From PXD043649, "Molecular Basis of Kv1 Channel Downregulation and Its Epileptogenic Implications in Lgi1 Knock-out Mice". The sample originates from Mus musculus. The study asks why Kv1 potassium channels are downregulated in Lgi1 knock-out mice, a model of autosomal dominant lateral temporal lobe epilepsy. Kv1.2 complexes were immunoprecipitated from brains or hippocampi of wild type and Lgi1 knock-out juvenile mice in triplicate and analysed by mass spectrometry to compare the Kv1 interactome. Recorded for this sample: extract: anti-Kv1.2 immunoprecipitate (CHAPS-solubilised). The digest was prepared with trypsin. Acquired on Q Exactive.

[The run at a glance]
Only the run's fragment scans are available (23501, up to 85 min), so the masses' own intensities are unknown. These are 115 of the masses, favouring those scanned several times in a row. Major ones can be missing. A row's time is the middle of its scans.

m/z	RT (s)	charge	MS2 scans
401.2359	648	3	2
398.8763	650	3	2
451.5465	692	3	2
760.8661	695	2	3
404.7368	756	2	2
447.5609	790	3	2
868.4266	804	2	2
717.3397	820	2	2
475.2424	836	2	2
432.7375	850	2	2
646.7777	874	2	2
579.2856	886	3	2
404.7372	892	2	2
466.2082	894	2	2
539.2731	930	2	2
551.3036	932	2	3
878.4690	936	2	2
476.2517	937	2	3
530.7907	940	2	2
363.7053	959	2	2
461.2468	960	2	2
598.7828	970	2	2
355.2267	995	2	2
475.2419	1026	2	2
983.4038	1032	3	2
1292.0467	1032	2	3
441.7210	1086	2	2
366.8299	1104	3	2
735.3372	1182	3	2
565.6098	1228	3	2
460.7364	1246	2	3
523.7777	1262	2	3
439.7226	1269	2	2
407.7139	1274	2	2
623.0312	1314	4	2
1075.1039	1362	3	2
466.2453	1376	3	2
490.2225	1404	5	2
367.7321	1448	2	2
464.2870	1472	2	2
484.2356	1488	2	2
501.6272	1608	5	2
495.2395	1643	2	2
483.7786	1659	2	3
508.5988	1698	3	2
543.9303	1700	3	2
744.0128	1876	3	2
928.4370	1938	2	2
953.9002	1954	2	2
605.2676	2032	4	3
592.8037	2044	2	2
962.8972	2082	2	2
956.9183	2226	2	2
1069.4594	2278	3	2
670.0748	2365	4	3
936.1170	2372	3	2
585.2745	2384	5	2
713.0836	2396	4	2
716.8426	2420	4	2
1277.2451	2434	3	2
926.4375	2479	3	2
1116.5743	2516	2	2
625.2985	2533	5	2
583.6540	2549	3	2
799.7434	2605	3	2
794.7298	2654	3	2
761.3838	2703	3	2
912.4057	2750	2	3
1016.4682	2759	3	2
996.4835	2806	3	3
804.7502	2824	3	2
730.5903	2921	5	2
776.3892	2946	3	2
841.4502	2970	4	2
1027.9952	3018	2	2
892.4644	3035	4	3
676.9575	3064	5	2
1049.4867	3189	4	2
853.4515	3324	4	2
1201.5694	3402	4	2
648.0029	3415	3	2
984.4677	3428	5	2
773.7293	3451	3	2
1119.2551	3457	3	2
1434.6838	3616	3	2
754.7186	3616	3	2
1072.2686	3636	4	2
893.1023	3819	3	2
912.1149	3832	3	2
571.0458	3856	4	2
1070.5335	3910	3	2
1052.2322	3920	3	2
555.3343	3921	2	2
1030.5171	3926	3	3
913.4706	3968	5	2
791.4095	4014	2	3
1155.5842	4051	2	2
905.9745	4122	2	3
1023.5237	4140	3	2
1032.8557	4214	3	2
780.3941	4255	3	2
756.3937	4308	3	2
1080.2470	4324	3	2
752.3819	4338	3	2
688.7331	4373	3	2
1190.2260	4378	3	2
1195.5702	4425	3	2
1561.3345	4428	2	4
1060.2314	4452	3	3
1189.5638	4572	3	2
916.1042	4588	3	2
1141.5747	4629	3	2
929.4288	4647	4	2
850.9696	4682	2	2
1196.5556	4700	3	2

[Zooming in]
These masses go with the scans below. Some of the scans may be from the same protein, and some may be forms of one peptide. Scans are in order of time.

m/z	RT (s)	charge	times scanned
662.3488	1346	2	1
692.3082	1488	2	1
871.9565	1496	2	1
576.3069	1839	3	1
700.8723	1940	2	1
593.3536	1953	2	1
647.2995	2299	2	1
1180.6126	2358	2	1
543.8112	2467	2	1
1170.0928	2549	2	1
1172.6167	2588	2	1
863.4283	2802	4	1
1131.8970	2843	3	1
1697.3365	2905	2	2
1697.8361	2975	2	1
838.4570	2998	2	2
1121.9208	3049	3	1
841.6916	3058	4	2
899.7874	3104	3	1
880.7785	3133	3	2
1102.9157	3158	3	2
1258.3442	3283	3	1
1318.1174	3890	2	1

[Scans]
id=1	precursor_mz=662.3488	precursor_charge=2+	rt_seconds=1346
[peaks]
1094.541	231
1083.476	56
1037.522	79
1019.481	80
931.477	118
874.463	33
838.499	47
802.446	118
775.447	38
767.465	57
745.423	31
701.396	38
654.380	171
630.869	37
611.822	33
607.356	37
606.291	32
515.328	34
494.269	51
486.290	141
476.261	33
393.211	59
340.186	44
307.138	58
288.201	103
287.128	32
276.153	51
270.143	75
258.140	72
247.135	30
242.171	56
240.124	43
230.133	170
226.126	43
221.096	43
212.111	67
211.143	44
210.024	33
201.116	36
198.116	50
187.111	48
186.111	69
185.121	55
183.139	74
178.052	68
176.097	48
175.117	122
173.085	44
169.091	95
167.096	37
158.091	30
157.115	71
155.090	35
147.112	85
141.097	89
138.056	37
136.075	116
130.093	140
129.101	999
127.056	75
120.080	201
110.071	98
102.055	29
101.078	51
Peak assignments:
| m/z | ion |
|---|---|
| 175.117 | y1 |
| 288.201 | y2 |
| 515.328 | y4 |
| 701.396 | y5 |
| 802.446 | y6 |
| 931.477 | y7 |
| 1094.541 | y8 |
| 611.822 | y9++ |
| 393.211 | b3 |
| 158.091 | y1-NH3 |
| 102.055 | imm E |
| 136.075 | imm Y |
Proposed peptide: TKYETE[Carbamidomethyl]LNLR 65%; TKYE[Carbamidomethyl]TELNLR 5%
Source protein: Keratin, type I cytoskeletal 14 (KRT14, P02533, Homo sapiens) (or a close relative), a common contaminant, if the peptide is right

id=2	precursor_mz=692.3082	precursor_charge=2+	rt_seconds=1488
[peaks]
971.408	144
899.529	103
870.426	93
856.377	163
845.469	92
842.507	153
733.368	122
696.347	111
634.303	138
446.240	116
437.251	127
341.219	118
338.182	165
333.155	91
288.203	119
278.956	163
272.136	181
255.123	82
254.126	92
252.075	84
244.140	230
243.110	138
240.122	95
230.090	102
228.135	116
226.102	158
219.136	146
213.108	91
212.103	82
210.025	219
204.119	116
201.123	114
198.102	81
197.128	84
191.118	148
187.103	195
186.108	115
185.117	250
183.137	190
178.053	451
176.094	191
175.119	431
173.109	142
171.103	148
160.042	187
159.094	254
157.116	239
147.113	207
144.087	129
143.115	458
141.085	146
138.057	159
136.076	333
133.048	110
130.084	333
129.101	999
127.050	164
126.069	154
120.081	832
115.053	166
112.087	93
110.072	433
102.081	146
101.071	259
Peak assignments:
| m/z | ion |
|---|---|
| 175.119 | y1 |
| 338.182 | y2 |
| 437.251 | y3 |
| 696.347 | y5 |
| 856.377 | y6 |
| 971.408 | y7 |
| 143.115 | a2 |
| 101.071 | imm Q |
| 112.087 | imm R-NH3 |
| 136.076 | imm Y |
Proposed peptide: GLNQDC[Carbamidomethyl]C[Carbamidomethyl]VVYR 99%
Source protein: Serine/threonine-protein kinase A-Raf (Araf, P04627)

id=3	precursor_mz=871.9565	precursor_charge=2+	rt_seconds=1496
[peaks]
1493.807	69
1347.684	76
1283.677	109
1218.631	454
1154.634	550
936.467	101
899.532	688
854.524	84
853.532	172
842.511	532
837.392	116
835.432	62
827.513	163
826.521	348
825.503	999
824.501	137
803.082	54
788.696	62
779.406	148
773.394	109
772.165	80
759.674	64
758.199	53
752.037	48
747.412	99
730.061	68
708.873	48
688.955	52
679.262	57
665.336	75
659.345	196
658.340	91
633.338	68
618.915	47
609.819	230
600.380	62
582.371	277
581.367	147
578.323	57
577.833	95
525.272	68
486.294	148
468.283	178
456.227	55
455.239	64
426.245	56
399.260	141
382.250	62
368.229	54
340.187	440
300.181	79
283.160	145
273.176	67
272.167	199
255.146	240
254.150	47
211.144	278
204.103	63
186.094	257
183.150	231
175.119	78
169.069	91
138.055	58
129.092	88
Peak assignments:
| m/z | ion |
|---|---|
| 175.119 | y1 |
| 272.167 | y2 |
| 426.245 | y4 |
| 837.392 | y7 |
| 936.467 | y8 |
| 1218.631 | y10 |
| 609.819 | y10++ |
| 1347.684 | y11 |
| 779.406 | y13++ |
| 525.272 | b5 |
| 773.394 | y7-CH4SO |
| 1154.634 | y10-CH4SO |
| 1283.677 | y11-CH4SO |
| 665.336 | y11-H2O++ |
| 1493.807 | y13-CH4SO |
| 747.412 | y13-CH4SO++ |
| 255.146 | a3 |
Proposed peptide: GQPLEPK[Carbamidomethyl]VYTM[Oxidation]GPPR 75%

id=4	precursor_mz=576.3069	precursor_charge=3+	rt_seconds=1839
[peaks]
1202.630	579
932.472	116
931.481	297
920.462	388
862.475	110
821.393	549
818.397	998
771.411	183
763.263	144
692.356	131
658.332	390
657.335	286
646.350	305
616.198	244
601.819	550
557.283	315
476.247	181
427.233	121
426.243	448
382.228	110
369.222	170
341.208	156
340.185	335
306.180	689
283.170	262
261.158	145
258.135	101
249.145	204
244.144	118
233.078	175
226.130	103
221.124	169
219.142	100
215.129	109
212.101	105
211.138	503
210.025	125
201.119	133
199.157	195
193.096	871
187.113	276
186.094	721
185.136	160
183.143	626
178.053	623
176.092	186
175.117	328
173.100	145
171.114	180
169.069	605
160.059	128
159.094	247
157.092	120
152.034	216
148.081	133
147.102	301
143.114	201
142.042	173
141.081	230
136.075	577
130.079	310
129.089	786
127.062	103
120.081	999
Peak assignments:
| m/z | ion |
|---|---|
| 175.117 | y1 |
| 369.222 | y3 |
| 426.243 | y4 |
| 557.283 | y5 |
| 658.332 | y6 |
| 821.393 | y7 |
| 920.462 | y8 |
| 1202.630 | y10 |
| 601.819 | y10++ |
| 771.411 | y13++ |
| 657.335 | y11-H2O++ |
| 340.185 | internal PLE |
| 646.350 | internal PK[Carbamidomethyl]VYT |
| 136.075 | imm Y |
Proposed peptide: GQPLEPK[Carbamidomethyl]VYTMGPPR 70%

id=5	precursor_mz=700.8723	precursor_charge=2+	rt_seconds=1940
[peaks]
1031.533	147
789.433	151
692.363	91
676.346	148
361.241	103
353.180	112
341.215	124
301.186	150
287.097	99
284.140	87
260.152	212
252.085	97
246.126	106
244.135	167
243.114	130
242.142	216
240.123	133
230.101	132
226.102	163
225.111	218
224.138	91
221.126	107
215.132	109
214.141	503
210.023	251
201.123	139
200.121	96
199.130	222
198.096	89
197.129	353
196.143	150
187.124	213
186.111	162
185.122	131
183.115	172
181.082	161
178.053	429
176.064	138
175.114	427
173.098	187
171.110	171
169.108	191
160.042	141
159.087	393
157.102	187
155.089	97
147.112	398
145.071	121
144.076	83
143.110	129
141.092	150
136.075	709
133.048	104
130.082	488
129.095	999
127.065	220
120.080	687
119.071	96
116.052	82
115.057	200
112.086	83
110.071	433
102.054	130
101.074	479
Peak assignments:
| m/z | ion |
|---|---|
| 147.112 | y1 |
| 361.241 | y3 |
| 676.346 | y5 |
| 789.433 | y6 |
| 1031.533 | y8 |
| 224.138 | b2-H2O |
| 353.180 | b3-NH3 |
| 692.363 | parent-NH3++ |
| 102.054 | imm E |
Proposed peptide: QIQNQLEE[Carbamidomethyl]TLK 20%; QIQNQLE[Carbamidomethyl]ETLK 20%
Source protein: BAR/IMD domain-containing adapter protein 2 (Baiap2, Q8BKX1), if the peptide is right

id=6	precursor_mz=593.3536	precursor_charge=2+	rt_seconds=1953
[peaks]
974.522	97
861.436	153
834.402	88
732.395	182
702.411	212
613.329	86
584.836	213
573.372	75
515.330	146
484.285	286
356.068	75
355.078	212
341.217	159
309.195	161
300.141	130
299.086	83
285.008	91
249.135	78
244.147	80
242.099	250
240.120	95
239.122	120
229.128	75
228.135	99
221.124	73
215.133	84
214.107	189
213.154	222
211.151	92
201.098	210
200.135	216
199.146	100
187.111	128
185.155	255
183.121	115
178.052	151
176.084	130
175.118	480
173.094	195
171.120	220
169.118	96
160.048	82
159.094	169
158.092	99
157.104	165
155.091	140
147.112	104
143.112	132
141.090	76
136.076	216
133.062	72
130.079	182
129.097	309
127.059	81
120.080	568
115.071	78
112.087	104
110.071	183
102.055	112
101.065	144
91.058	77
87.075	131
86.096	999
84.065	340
Peak assignments:
| m/z | ion |
|---|---|
| 175.118 | y1 |
| 573.372 | y5 |
| 702.411 | y6 |
| 484.285 | b4 |
| 613.329 | b5 |
| 158.092 | y1-NH3 |
| 229.128 | y2-NH3 |
| 584.836 | parent-NH3++ |
| 86.096 | imm L/I |
| 102.055 | imm E |
| 112.087 | imm R-NH3 |
Proposed peptide: RVLDELTLAR 90%
Source protein: Keratin, type I cytoskeletal 14 (KRT14, P02533, Homo sapiens) (or a close relative), a common contaminant

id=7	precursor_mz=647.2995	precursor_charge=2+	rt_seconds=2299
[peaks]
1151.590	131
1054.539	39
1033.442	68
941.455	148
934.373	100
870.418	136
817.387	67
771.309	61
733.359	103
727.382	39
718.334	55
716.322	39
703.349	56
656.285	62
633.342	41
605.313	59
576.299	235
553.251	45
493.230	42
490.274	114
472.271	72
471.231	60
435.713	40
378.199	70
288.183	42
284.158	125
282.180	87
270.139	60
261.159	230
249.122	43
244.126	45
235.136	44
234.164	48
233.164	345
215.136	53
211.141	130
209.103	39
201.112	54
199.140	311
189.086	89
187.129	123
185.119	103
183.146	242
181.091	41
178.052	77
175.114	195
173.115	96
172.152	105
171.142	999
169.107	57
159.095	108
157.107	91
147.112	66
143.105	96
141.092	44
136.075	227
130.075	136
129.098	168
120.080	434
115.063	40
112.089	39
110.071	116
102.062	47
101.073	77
Peak assignments:
| m/z | ion |
|---|---|
| 147.112 | y1 |
| 378.199 | y4 |
| 656.285 | y6 |
| 771.309 | y7 |
| 934.373 | y8 |
| 1033.442 | y9 |
| 261.159 | b2 |
| 233.164 | a2 |
| 120.080 | imm F |
| 136.075 | imm Y |
Proposed peptide: FLVYDYDSSGK 99%
Source protein: Copine-6 (Cpne6, Q9Z140)

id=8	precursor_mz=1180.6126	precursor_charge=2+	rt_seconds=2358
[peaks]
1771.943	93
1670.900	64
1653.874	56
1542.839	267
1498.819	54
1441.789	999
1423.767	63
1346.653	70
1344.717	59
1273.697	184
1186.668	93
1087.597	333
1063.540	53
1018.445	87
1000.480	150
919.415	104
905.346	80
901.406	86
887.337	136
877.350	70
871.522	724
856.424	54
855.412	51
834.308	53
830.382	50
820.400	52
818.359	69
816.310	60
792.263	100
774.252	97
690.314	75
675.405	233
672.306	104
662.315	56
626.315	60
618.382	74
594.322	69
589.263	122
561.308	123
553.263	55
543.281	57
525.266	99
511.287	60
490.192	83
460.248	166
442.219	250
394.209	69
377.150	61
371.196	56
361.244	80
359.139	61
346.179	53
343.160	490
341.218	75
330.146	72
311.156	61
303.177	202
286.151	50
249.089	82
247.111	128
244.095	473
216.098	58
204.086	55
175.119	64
Peak assignments:
| m/z | ion |
|---|---|
| 361.244 | y3 |
| 618.382 | y6 |
| 675.405 | y7 |
| 871.522 | y9 |
| 1087.597 | y11 |
| 1186.668 | y12 |
| 1273.697 | y13 |
| 1441.789 | y15 |
| 1542.839 | y16 |
| 1670.900 | y17 |
| 1771.943 | y18 |
| 343.160 | b3 |
| 589.263 | b5 |
| 690.314 | b6 |
| 919.415 | b8 |
| 1423.767 | y15-H2O |
| 1653.874 | y17-NH3 |
| 525.266 | b5-CH4SO |
| 626.315 | b6-CH4SO |
| 672.306 | b6-H2O |
| 901.406 | b8-H2O |
| 662.315 | a6 |
| 216.098 | internal GGT |
| 247.111 | internal VM[Oxidation] |
| 249.089 | internal M[Oxidation]T |
| 359.139 | internal M[Oxidation]TQ-H2O |
| 377.150 | internal M[Oxidation]TQ |
| 511.287 | internal PVGGTV |
Proposed peptide: [Carbamyl]-ADIVM[Oxidation]TQTPASVSEPVGGTVTIK 80%

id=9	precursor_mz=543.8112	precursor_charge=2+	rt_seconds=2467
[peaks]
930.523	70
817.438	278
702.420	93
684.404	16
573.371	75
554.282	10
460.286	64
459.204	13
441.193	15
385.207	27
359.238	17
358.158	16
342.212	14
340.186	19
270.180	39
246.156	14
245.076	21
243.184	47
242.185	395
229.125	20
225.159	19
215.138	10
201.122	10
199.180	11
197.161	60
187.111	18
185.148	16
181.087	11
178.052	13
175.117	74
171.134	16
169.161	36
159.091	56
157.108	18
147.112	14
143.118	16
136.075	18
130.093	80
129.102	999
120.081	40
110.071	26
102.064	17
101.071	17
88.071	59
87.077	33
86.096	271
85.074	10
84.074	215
Against scan 6, the neutral mass is about 99.08 Da lighter. The peaks in common include scan 6's y1 and y5. Shifted by that mass: scan 6's b4 to 385.207 (b3 here).
Peak assignments:
| m/z | ion |
|---|---|
| 175.117 | y1 |
| 246.156 | y2 |
| 359.238 | y3 |
| 460.286 | y4 |
| 573.371 | y5 |
| 817.438 | y7 |
| 930.523 | y8 |
| 270.180 | b2 |
| 385.207 | b3 |
| 157.108 | y1-H2O |
| 342.212 | y3-NH3 |
| 684.404 | y6-H2O |
| 129.102 | a1 |
| 242.185 | a2 |
| 215.138 | internal LT |
| 245.076 | internal DE |
| 358.158 | internal LDE |
| 459.204 | internal DELT |
| 86.096 | imm L/I |
Proposed peptide: [Carbamidomethyl]-VLDELTLAR 90%
Source protein: Keratin, type I cytoskeletal 14 (KRT14, P02533, Homo sapiens) (or a close relative), a common contaminant

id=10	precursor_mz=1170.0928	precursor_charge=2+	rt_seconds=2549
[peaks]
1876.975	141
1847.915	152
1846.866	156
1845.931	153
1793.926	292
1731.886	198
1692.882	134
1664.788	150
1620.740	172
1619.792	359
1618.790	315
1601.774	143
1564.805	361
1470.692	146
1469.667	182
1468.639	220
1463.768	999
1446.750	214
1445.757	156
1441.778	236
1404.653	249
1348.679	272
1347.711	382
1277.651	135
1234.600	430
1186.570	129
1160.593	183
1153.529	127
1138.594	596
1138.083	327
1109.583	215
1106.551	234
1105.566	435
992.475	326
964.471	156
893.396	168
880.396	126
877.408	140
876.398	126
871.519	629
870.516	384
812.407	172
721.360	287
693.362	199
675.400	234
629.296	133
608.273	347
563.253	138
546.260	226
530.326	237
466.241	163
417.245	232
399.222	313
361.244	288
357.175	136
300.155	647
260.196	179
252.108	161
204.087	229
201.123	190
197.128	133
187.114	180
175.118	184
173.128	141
Peak assignments:
| m/z | ion |
|---|---|
| 260.196 | y2 |
| 361.244 | y3 |
| 675.400 | y7 |
| 871.519 | y9 |
| 1109.583 | y11 |
| 1463.768 | y15 |
| 1564.805 | y16 |
| 1692.882 | y17 |
| 1793.926 | y18 |
| 300.155 | b3 |
| 399.222 | b4 |
| 546.260 | b5 |
| 876.398 | b8 |
| 1468.639 | b14 |
| 1664.788 | b16 |
| 1277.651 | y13-H2O |
| 1445.757 | y15-H2O |
| 1446.750 | y15-NH3 |
| 629.296 | b6-H2O |
| 1404.653 | b14-CH4SO |
| 1138.083 | parent-CH4SO++ |
| 357.175 | internal TPAS |
| 877.408 | b8 iso1 |
| 1138.594 | parent-CH4SO++ iso1 |
Proposed peptide: ADIVM[Oxidation]TQTPASVSEPVGGTVTIK plus a sodium ion in place of a proton (+21.982 Da), site not determined 90%

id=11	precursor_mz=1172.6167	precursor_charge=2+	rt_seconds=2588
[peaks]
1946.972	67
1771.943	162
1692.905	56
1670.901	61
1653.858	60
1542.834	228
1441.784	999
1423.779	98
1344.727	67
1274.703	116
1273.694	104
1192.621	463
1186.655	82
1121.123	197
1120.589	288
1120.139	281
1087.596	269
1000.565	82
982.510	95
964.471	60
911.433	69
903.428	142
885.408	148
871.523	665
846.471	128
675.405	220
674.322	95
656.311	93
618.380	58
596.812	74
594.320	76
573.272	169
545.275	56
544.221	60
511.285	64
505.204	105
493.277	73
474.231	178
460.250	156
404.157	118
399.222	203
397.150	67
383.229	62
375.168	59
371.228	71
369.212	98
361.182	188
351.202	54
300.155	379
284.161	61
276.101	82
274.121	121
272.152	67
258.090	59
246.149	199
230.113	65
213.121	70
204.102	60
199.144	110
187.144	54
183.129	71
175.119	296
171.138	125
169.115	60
Peak assignments: nothing assigned
Proposed peptide: none found

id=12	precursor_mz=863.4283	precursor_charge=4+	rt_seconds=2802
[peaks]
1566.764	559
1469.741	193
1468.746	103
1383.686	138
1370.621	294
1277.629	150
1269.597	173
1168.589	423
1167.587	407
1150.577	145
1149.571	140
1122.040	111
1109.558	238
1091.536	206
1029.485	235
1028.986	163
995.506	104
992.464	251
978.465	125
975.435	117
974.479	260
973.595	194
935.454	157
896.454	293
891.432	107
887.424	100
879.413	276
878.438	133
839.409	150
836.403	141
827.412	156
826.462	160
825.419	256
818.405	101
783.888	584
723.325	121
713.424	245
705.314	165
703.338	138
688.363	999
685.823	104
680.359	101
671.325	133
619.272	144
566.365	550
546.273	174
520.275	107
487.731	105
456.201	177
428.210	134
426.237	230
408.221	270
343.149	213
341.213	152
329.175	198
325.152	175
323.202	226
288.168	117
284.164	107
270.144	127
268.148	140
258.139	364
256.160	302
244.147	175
Peak assignments: nothing assigned
Proposed peptide: no peptide assigned

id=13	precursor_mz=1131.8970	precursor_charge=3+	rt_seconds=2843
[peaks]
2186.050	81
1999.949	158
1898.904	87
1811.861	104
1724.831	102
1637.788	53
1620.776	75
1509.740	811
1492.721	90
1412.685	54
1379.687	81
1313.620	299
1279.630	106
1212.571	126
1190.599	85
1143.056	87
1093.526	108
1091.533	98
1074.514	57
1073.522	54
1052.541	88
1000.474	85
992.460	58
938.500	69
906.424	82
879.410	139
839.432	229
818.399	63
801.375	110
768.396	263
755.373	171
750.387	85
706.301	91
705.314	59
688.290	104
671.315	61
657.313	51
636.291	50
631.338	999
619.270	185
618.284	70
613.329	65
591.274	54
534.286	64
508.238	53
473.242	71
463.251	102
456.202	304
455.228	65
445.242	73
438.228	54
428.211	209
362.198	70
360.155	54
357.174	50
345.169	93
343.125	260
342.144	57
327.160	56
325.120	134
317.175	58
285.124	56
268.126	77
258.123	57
Peak assignments:
| m/z | ion |
|---|---|
| 362.198 | y3 |
| 463.251 | y4 |
| 534.286 | y5 |
| 631.338 | y6 |
| 768.396 | y7 |
| 839.432 | y8 |
| 938.500 | y9 |
| 1052.541 | y10 |
| 1212.571 | y11 |
| 1313.620 | y12 |
| 657.313 | y12++ |
| 1412.685 | y13 |
| 1509.740 | y14 |
| 755.373 | y14++ |
| 1637.788 | y15 |
| 1724.831 | y16 |
| 1811.861 | y17 |
| 906.424 | y17++ |
| 1898.904 | y18 |
| 1999.949 | y19 |
| 1000.474 | y19++ |
| 2186.050 | y21 |
| 1093.526 | y21++ |
| 1143.056 | y22++ |
| 1279.630 | y25++ |
| 1379.687 | y27++ |
| 636.291 | b6 |
| 445.242 | y4-H2O |
| 613.329 | y6-H2O |
| 750.387 | y7-H2O |
| 1492.721 | y14-NH3 |
| 1620.776 | y15-NH3 |
| 342.144 | b4-H2O |
| 343.125 | b4-NH3 |
| 455.228 | b5-H2O |
| 456.202 | b5-NH3 |
| 618.284 | b6-H2O |
| 619.270 | b6-NH3 |
| 705.314 | b7-H2O |
| 706.301 | b7-NH3 |
| 818.399 | b8-H2O |
| 992.460 | b10-H2O |
| 1091.533 | b11-H2O |
| 1190.599 | b12-H2O |
| 671.315 | internal PVTC[Carbamidomethyl]NV |
Proposed peptide: QSSGLYSLSSVVSVTSSSQPVTC[Carbamidomethyl]NVAHPATNTK 99%

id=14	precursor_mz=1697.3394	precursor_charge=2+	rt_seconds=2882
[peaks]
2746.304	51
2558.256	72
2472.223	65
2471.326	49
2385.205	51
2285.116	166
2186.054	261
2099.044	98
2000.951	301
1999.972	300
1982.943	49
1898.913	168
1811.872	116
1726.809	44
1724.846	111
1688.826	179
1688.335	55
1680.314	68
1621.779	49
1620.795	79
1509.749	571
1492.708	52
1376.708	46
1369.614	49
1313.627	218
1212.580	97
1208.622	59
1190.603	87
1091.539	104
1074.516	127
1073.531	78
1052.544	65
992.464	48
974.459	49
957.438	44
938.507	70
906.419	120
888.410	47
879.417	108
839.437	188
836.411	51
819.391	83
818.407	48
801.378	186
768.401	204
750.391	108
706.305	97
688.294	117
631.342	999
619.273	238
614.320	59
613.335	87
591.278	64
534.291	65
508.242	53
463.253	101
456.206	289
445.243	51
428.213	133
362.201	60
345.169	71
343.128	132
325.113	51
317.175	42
Same neutral mass as scan 13, at another charge. Recurring here: scan 13's y11, y12, y14, y16, y17, y18, y19 and y21.
Peak assignments:
| m/z | ion |
|---|---|
| 362.201 | y3 |
| 463.253 | y4 |
| 534.291 | y5 |
| 631.342 | y6 |
| 768.401 | y7 |
| 839.437 | y8 |
| 938.507 | y9 |
| 1052.544 | y10 |
| 1212.580 | y11 |
| 1313.627 | y12 |
| 1509.749 | y14 |
| 1724.846 | y16 |
| 1811.872 | y17 |
| 1898.913 | y18 |
| 1999.972 | y19 |
| 2099.044 | y20 |
| 2186.054 | y21 |
| 2285.116 | y22 |
| 2558.256 | y25 |
| 836.411 | b8 |
| 1208.622 | b12 |
| 445.243 | y4-H2O |
| 613.335 | y6-H2O |
| 614.320 | y6-NH3 |
| 750.391 | y7-H2O |
| 1492.708 | y14-NH3 |
| 1620.795 | y15-NH3 |
| 1982.943 | y19-NH3 |
| 343.128 | b4-NH3 |
| 456.206 | b5-NH3 |
| 619.273 | b6-NH3 |
| 706.305 | b7-NH3 |
| 818.407 | b8-H2O |
| 819.391 | b8-NH3 |
| 906.419 | b9-NH3 |
| 992.464 | b10-H2O |
| 1091.539 | b11-H2O |
| 1190.603 | b12-H2O |
| 1376.708 | b14-H2O |
| 2746.304 | b27-NH3 |
| 1688.335 | parent-H2O++ |
| 1688.826 | parent-NH3++ |
Proposed peptide: QSSGLYSLSSVVSVTSSSQPVTC[Carbamidomethyl]NVAHPATNTK 99%

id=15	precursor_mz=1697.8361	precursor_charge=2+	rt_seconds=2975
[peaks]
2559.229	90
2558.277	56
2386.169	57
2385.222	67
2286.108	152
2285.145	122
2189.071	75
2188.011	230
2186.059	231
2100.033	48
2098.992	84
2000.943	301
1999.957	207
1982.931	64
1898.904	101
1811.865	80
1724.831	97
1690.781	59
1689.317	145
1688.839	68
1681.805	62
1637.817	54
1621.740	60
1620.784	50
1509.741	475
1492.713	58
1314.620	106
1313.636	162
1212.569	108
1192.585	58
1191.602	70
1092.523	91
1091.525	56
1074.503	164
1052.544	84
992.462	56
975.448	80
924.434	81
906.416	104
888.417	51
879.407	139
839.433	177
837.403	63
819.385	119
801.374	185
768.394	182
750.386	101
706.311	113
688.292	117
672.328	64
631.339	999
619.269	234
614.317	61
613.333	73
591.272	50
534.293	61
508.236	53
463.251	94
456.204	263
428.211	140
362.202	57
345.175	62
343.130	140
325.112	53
Peak assignments:
| m/z | ion |
|---|---|
| 362.202 | y3 |
| 463.251 | y4 |
| 534.293 | y5 |
| 631.339 | y6 |
| 768.394 | y7 |
| 839.433 | y8 |
| 1052.544 | y10 |
| 1212.569 | y11 |
| 1313.636 | y12 |
| 1509.741 | y14 |
| 1637.817 | y15 |
| 1724.831 | y16 |
| 1811.865 | y17 |
| 1898.904 | y18 |
| 1999.957 | y19 |
| 2098.992 | y20 |
| 2186.059 | y21 |
| 2285.145 | y22 |
| 1192.585 | y23++ |
| 2558.277 | y25 |
| 345.175 | y3-NH3 |
| 613.333 | y6-H2O |
| 614.317 | y6-NH3 |
| 750.386 | y7-H2O |
| 1492.713 | y14-NH3 |
| 1620.784 | y15-NH3 |
| 1982.931 | y19-NH3 |
| 343.130 | b4-NH3 |
| 456.204 | b5-NH3 |
| 619.269 | b6-NH3 |
| 706.311 | b7-NH3 |
| 819.385 | b8-NH3 |
| 906.416 | b9-NH3 |
| 992.462 | b10-H2O |
| 1091.525 | b11-H2O |
| 1092.523 | b11-NH3 |
| 1191.602 | b12-NH3 |
| 1688.839 | parent-NH3++ |
Proposed peptide: QSSGLYSLSSVVSVTSSSQPVTC[Carbamidomethyl]NVAHPATNTK with an M+1 precursor 65%; Q[Deamidated]SSGLYSLSSVVSVTSSSQPVTC[Carbamidomethyl]NVAHPATNTK 20%

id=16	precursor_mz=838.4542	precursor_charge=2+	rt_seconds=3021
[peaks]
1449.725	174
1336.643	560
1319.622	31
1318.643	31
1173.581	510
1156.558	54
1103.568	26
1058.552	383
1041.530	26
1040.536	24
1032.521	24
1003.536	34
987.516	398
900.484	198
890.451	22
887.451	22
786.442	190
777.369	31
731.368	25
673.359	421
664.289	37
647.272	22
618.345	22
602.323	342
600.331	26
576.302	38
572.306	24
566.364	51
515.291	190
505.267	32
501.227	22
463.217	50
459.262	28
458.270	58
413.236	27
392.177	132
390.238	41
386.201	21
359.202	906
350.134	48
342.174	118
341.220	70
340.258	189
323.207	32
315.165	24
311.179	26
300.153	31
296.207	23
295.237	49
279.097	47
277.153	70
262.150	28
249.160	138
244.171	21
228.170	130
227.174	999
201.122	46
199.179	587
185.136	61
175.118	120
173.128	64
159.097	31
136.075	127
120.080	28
Peak assignments: nothing assigned
Proposed peptide: none found

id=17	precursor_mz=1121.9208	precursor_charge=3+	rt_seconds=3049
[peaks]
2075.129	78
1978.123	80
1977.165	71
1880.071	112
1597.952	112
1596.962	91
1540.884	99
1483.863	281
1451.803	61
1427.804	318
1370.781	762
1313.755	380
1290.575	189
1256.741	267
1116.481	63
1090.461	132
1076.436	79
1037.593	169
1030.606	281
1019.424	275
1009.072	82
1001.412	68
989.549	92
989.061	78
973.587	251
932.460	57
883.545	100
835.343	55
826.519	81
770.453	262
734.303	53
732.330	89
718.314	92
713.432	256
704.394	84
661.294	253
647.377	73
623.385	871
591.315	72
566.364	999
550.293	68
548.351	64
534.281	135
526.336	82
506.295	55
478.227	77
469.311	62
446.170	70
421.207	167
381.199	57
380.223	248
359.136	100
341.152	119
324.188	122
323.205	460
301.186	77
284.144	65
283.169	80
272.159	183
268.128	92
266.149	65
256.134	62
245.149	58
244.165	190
Peak assignments:
| m/z | ion |
|---|---|
| 244.165 | y2 |
| 469.311 | y4 |
| 566.364 | y5 |
| 713.432 | y6 |
| 826.519 | y7 |
| 973.587 | y8 |
| 1256.741 | y11 |
| 1313.755 | y12 |
| 1370.781 | y13 |
| 1483.863 | y14 |
| 1596.962 | y15 |
| 1880.071 | y17 |
| 989.061 | y18++ |
| 1037.593 | y19++ |
| 272.159 | b3 |
| 932.460 | b9 |
| 1290.575 | b12 |
| 323.205 | internal PPK |
| 359.136 | internal PTC[Carbamidomethyl] |
| 446.170 | internal PSTC[Carbamidomethyl] |
| 478.227 | internal PPPE[Carbamidomethyl] |
| 591.315 | internal PPPE[Carbamidomethyl]L |
| 661.294 | internal PSTC[Carbamidomethyl]SK |
| 704.394 | internal PPPE[Carbamidomethyl]LL |
| 1597.952 | y15 iso1 |
Proposed peptide: TVAPSTC[Carbamidomethyl]SKPTC[Carbamidomethyl]PPPE[Carbamidomethyl]LLGGPSVFIFPPKPK 70%

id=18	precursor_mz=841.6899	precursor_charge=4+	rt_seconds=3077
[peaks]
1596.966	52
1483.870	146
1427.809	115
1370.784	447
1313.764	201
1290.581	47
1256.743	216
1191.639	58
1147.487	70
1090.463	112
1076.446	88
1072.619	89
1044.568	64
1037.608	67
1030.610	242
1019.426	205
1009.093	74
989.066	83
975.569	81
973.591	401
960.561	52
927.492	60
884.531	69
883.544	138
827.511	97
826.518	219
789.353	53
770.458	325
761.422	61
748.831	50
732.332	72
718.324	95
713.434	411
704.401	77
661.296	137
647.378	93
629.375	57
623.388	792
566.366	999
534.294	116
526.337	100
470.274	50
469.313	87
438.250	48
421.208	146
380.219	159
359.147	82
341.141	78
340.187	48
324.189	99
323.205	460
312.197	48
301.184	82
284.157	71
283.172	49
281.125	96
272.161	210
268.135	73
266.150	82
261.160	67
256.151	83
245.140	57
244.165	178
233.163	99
Peak assignments:
| m/z | ion |
|---|---|
| 244.165 | y2 |
| 469.313 | y4 |
| 566.366 | y5 |
| 713.434 | y6 |
| 826.518 | y7 |
| 973.591 | y8 |
| 1256.743 | y11 |
| 1313.764 | y12 |
| 1370.784 | y13 |
| 1483.870 | y14 |
| 1596.966 | y15 |
| 989.066 | y18++ |
| 272.161 | b3 |
| 1290.581 | b12 |
| 233.163 | internal FI-CO |
| 261.160 | internal FI |
| 470.274 | internal FPPK |
| 661.296 | internal PSTC[Carbamidomethyl]SK |
| 704.401 | internal PPPE[Carbamidomethyl]LL |
Proposed peptide: TVAPSTC[Carbamidomethyl]SKPTC[Carbamidomethyl]PPPE[Carbamidomethyl]LLGGPSVFIFPPKPK 35%

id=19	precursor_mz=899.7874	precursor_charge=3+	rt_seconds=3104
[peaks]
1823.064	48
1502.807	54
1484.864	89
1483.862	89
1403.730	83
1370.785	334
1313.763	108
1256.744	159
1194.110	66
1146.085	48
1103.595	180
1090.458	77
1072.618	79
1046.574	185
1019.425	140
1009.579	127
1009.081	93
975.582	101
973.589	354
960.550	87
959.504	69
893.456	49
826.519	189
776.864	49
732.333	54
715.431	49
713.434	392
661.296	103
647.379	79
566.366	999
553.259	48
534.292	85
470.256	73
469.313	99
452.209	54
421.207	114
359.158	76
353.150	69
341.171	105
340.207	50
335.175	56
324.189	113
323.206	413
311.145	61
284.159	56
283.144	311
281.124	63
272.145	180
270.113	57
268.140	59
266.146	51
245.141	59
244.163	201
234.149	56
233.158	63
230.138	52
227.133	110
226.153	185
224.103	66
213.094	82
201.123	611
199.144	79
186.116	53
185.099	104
Peak assignments:
| m/z | ion |
|---|---|
| 234.149 | y2 |
| 893.456 | y8 |
| 1103.595 | y10 |
| 1403.730 | y13 |
| 1502.807 | y14 |
| 959.504 | y17++ |
| 1194.110 | y22++ |
| 311.145 | b2 |
| 283.144 | a2 |
Proposed peptide: YFPDGTVTWQVDGKPLTTGIE[Carbamidomethyl]TSK 35%

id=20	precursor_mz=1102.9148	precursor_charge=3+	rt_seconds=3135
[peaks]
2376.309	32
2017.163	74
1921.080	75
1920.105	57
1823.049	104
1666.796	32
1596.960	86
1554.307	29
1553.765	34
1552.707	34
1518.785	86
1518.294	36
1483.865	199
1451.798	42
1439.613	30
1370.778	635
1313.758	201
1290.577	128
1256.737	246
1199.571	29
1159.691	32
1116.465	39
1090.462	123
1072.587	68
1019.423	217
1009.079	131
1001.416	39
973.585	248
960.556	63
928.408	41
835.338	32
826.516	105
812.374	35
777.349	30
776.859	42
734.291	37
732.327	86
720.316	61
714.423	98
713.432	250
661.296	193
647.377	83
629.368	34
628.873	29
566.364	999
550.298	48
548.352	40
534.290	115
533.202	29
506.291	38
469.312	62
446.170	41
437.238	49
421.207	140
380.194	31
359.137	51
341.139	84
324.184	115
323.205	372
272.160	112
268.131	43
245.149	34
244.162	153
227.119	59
Peak assignments:
| m/z | ion |
|---|---|
| 244.162 | y2 |
| 469.312 | y4 |
| 566.364 | y5 |
| 713.432 | y6 |
| 826.516 | y7 |
| 973.585 | y8 |
| 1159.691 | y10 |
| 1256.737 | y11 |
| 628.873 | y11++ |
| 1313.758 | y12 |
| 1370.778 | y13 |
| 1483.865 | y14 |
| 1596.960 | y15 |
| 1823.049 | y17 |
| 1920.105 | y18 |
| 960.556 | y18++ |
| 2017.163 | y19 |
| 1009.079 | y19++ |
| 1518.294 | y28++ |
| 272.160 | b3 |
| 1290.577 | b12 |
| 323.205 | internal PPK |
| 359.137 | internal PTC[Carbamidomethyl] |
| 421.207 | internal PPPE |
| 437.238 | internal PPEL |
| 446.170 | internal PSTC[Carbamidomethyl] |
| 533.202 | internal PSTC[Carbamidomethyl]S |
| 534.290 | internal PPPEL |
| 647.377 | internal PPPELL |
| 661.296 | internal PSTC[Carbamidomethyl]SK |
| 1518.785 | y28++ iso1 |
Proposed peptide: TVAPSTC[Carbamidomethyl]SKPTC[Carbamidomethyl]PPPELLGGPSVFIFPPKPK 99%

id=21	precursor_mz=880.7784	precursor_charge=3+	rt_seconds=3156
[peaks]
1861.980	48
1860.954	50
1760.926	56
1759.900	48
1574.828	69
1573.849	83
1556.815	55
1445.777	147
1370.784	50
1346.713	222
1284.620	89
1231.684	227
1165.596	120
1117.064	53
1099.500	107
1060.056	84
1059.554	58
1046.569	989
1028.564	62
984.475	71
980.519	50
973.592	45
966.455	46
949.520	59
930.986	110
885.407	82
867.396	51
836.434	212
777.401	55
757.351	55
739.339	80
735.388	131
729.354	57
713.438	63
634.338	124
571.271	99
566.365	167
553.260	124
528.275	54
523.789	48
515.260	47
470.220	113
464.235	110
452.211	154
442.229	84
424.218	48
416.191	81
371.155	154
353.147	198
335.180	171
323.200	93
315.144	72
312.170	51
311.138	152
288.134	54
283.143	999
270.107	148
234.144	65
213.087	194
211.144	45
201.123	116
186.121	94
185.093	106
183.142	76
Peak assignments:
| m/z | ion |
|---|---|
| 234.144 | y2 |
| 464.235 | y4 |
| 634.338 | y6 |
| 735.388 | y7 |
| 836.434 | y8 |
| 949.520 | y9 |
| 1046.569 | y10 |
| 523.789 | y10++ |
| 1231.684 | y12 |
| 1346.713 | y13 |
| 1445.777 | y14 |
| 1573.849 | y15 |
| 1860.954 | y17 |
| 930.986 | y17++ |
| 980.519 | y18++ |
| 1059.554 | y20++ |
| 1117.064 | y21++ |
| 1165.596 | y22++ |
| 777.401 | y22+++ |
| 311.138 | b2 |
| 1028.564 | y10-H2O |
| 1556.815 | y15-NH3 |
| 283.143 | a2 |
| 185.093 | internal PD-CO |
| 201.123 | internal TV |
| 211.144 | internal PL |
| 213.087 | internal PD |
| 270.107 | internal PDG |
| 288.134 | internal TW |
| 315.144 | internal WQ |
| 371.155 | internal PDGT |
| 416.191 | internal TWQ |
| 470.220 | internal PDGTV |
| 515.260 | internal VTWQ |
| 571.271 | internal PDGTVT |
| 1060.056 | y20++ iso1 |
Proposed peptide: YFPDGTVTWQVDGKPLTTGIETSK 99%

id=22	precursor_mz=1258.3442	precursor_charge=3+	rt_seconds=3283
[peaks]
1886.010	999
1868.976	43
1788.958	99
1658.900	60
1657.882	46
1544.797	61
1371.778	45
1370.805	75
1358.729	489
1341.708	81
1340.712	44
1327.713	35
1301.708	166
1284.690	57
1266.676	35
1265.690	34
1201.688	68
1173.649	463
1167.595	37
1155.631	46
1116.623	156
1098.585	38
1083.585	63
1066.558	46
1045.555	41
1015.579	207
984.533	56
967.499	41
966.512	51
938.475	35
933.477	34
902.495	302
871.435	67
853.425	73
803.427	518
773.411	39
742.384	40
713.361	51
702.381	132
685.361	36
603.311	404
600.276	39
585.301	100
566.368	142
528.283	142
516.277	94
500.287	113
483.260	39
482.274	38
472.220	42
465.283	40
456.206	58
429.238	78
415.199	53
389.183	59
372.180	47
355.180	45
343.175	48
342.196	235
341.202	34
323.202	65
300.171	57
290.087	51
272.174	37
Peak assignments:
| m/z | ion |
|---|---|
| 1341.708 | y27++ |
| 1015.579 | b19++ |
| 1327.713 | b27++ |
| 1657.882 | b33++ |
Proposed peptide: AWTSLIHKPGSGLRFPAPLSGLPGGVGQWATSSGARR 25%

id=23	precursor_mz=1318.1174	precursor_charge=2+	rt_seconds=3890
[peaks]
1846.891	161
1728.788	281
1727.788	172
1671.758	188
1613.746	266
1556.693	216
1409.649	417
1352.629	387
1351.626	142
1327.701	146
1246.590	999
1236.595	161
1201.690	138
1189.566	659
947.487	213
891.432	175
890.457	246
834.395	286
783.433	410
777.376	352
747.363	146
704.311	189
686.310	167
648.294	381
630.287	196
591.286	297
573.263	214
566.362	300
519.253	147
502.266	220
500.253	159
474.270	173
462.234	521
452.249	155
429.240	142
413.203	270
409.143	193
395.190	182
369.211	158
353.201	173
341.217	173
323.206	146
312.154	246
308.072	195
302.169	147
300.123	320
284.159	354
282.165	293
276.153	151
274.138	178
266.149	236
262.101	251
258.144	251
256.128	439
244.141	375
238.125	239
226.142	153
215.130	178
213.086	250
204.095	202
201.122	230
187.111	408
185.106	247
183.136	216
Peak assignments:
| m/z | ion |
|---|---|
| 276.153 | y2 |
| 462.234 | y3 |
| 747.363 | y5 |
| 834.395 | y6 |
| 947.487 | y7 |
| 1246.590 | y10 |
| 1409.649 | y11 |
| 1613.746 | y13 |
| 1727.788 | y14 |
| 274.138 | b3 |
| 648.294 | b6 |
| 258.144 | y2-H2O |
| 256.128 | b3-H2O |
| 369.211 | b4-H2O |
| 630.287 | b6-H2O |
| 1556.693 | b14-NH3 |
| 284.159 | internal SLT-H2O |
| 302.169 | internal SLT |
| 413.203 | internal PSDI |
| 1728.788 | y14 iso1 |
Proposed peptide: SVSLTC[Carbamidomethyl]M[Oxidation]INGFYPSDISVE[Carbamidomethyl]WEK 45%; SVSLTC[Carbamidomethyl]M[Oxidation]INGFYPSD[Carbamidomethyl]ISVEWEK 20%

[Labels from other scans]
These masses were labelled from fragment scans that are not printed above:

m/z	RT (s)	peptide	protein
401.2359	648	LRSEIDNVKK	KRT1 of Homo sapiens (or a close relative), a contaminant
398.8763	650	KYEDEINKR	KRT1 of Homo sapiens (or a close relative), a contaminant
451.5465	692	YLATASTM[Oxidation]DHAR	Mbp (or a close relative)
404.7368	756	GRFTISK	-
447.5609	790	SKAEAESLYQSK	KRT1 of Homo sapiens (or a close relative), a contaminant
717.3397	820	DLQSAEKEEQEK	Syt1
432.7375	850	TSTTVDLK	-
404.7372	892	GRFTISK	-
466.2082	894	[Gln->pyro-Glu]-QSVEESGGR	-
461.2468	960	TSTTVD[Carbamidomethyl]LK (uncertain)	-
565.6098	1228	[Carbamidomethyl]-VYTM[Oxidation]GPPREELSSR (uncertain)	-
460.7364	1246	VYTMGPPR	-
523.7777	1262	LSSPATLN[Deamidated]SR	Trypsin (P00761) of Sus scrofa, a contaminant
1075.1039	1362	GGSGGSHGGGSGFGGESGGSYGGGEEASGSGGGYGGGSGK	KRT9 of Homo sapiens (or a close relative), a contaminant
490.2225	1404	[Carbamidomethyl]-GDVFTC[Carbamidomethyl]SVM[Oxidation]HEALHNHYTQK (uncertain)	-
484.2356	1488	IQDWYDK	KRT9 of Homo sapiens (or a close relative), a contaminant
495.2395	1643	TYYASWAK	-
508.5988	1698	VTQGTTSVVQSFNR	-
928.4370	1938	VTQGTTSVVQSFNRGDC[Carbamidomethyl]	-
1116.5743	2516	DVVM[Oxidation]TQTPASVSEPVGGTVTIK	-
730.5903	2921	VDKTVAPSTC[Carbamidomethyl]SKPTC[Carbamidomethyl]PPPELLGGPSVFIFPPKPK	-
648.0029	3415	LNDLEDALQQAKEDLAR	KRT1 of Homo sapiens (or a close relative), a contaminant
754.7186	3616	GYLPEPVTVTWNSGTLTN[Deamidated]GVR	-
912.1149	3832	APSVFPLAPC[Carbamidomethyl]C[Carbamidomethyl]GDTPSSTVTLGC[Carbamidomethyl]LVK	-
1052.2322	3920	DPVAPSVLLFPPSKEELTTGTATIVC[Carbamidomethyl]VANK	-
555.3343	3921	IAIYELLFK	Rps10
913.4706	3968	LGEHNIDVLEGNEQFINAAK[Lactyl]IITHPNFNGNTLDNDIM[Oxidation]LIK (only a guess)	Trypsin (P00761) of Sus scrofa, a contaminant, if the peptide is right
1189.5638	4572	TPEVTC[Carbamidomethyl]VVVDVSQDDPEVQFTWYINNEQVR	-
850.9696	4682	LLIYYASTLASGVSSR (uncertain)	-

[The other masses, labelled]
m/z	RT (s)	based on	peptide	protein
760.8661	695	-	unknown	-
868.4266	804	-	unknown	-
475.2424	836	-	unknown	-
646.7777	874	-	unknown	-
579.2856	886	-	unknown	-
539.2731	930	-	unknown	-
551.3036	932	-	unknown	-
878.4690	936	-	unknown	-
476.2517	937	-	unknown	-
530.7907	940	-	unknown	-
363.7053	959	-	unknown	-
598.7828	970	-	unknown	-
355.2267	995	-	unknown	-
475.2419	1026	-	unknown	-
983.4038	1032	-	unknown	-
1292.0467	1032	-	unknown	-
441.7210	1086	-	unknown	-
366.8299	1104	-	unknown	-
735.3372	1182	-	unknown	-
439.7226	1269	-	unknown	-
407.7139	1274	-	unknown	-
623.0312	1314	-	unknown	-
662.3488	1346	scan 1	TKYETE[Carbamidomethyl]LNLR (uncertain)	KRT14 of Homo sapiens (or a close relative), a contaminant, if the peptide is right
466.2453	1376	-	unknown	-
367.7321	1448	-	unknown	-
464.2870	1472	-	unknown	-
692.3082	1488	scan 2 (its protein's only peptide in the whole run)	GLNQDC[Carbamidomethyl]C[Carbamidomethyl]VVYR	Araf (rests on one peptide)
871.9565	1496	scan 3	GQPLEPK[Carbamidomethyl]VYTM[Oxidation]GPPR (uncertain)	-
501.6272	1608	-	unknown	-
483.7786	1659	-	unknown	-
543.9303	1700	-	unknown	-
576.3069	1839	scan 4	GQPLEPK[Carbamidomethyl]VYTMGPPR (uncertain)	-
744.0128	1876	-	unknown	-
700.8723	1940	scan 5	QIQNQLEE[Carbamidomethyl]TLK (only a guess)	Baiap2, if the peptide is right
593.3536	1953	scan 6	RVLDELTLAR	KRT14 of Homo sapiens (or a close relative), a contaminant
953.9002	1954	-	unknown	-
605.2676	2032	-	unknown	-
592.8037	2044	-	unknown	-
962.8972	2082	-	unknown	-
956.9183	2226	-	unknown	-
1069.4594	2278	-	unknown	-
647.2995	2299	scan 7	FLVYDYDSSGK	Cpne6
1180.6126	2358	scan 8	[Carbamyl]-ADIVM[Oxidation]TQTPASVSEPVGGTVTIK (uncertain)	-
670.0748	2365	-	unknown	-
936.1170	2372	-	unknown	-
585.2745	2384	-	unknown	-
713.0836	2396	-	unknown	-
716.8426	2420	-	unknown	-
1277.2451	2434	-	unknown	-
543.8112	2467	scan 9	[Carbamidomethyl]-VLDELTLAR	KRT14 of Homo sapiens (or a close relative), a contaminant
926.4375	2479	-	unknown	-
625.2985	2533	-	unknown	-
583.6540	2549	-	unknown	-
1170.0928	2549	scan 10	ADIVM[Oxidation]TQTPASVSEPVGGTVTIK with a sodium ion in place of a proton (+21.982 Da); the site is not settled	-
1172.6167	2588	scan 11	unknown	-
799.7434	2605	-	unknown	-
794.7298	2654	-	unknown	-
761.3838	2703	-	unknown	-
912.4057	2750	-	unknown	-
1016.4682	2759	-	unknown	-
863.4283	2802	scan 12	unknown	-
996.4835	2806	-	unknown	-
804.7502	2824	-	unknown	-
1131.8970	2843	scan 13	QSSGLYSLSSVVSVTSSSQPVTC[Carbamidomethyl]NVAHPATNTK	-
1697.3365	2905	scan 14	QSSGLYSLSSVVSVTSSSQPVTC[Carbamidomethyl]NVAHPATNTK	-
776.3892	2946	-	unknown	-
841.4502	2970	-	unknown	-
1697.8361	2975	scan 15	QSSGLYSLSSVVSVTSSSQPVTC[Carbamidomethyl]NVAHPATNTK with an M+1 precursor (uncertain)	-
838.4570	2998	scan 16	unknown	-
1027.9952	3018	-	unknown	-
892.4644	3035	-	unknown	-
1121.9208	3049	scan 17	TVAPSTC[Carbamidomethyl]SKPTC[Carbamidomethyl]PPPE[Carbamidomethyl]LLGGPSVFIFPPKPK (uncertain)	-
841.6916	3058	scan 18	TVAPSTC[Carbamidomethyl]SKPTC[Carbamidomethyl]PPPE[Carbamidomethyl]LLGGPSVFIFPPKPK (only a guess)	-
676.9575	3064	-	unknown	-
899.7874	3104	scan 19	YFPDGTVTWQVDGKPLTTGIE[Carbamidomethyl]TSK (only a guess)	-
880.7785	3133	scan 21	YFPDGTVTWQVDGKPLTTGIETSK	-
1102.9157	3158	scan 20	TVAPSTC[Carbamidomethyl]SKPTC[Carbamidomethyl]PPPELLGGPSVFIFPPKPK	-
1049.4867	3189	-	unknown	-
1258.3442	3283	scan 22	AWTSLIHKPGSGLRFPAPLSGLPGGVGQWATSSGARR (only a guess)	-
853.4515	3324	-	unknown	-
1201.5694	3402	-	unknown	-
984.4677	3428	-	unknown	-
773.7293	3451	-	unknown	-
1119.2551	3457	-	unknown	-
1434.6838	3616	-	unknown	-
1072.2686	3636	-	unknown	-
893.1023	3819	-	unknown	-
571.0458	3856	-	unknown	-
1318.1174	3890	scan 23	SVSLTC[Carbamidomethyl]M[Oxidation]INGFYPSDISVE[Carbamidomethyl]WEK (only a guess)	-
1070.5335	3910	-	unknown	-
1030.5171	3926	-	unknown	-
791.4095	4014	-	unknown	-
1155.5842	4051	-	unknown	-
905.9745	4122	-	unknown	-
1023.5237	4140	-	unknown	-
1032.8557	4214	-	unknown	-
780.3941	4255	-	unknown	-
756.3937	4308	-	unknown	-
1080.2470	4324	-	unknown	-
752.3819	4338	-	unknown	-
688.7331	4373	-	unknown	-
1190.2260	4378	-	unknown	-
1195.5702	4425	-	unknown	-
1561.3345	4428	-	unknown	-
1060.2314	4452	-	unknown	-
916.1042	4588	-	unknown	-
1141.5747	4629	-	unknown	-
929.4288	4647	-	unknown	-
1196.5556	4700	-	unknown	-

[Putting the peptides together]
- Scans 6 and 9: 2 peptides of Keratin, type I cytoskeletal 14 (KRT14, P02533, Homo sapiens), a common contaminant. These scans cover residues 223-232 of its 472 residues. Each could also come from a close relative. Scan 1 may belong here too.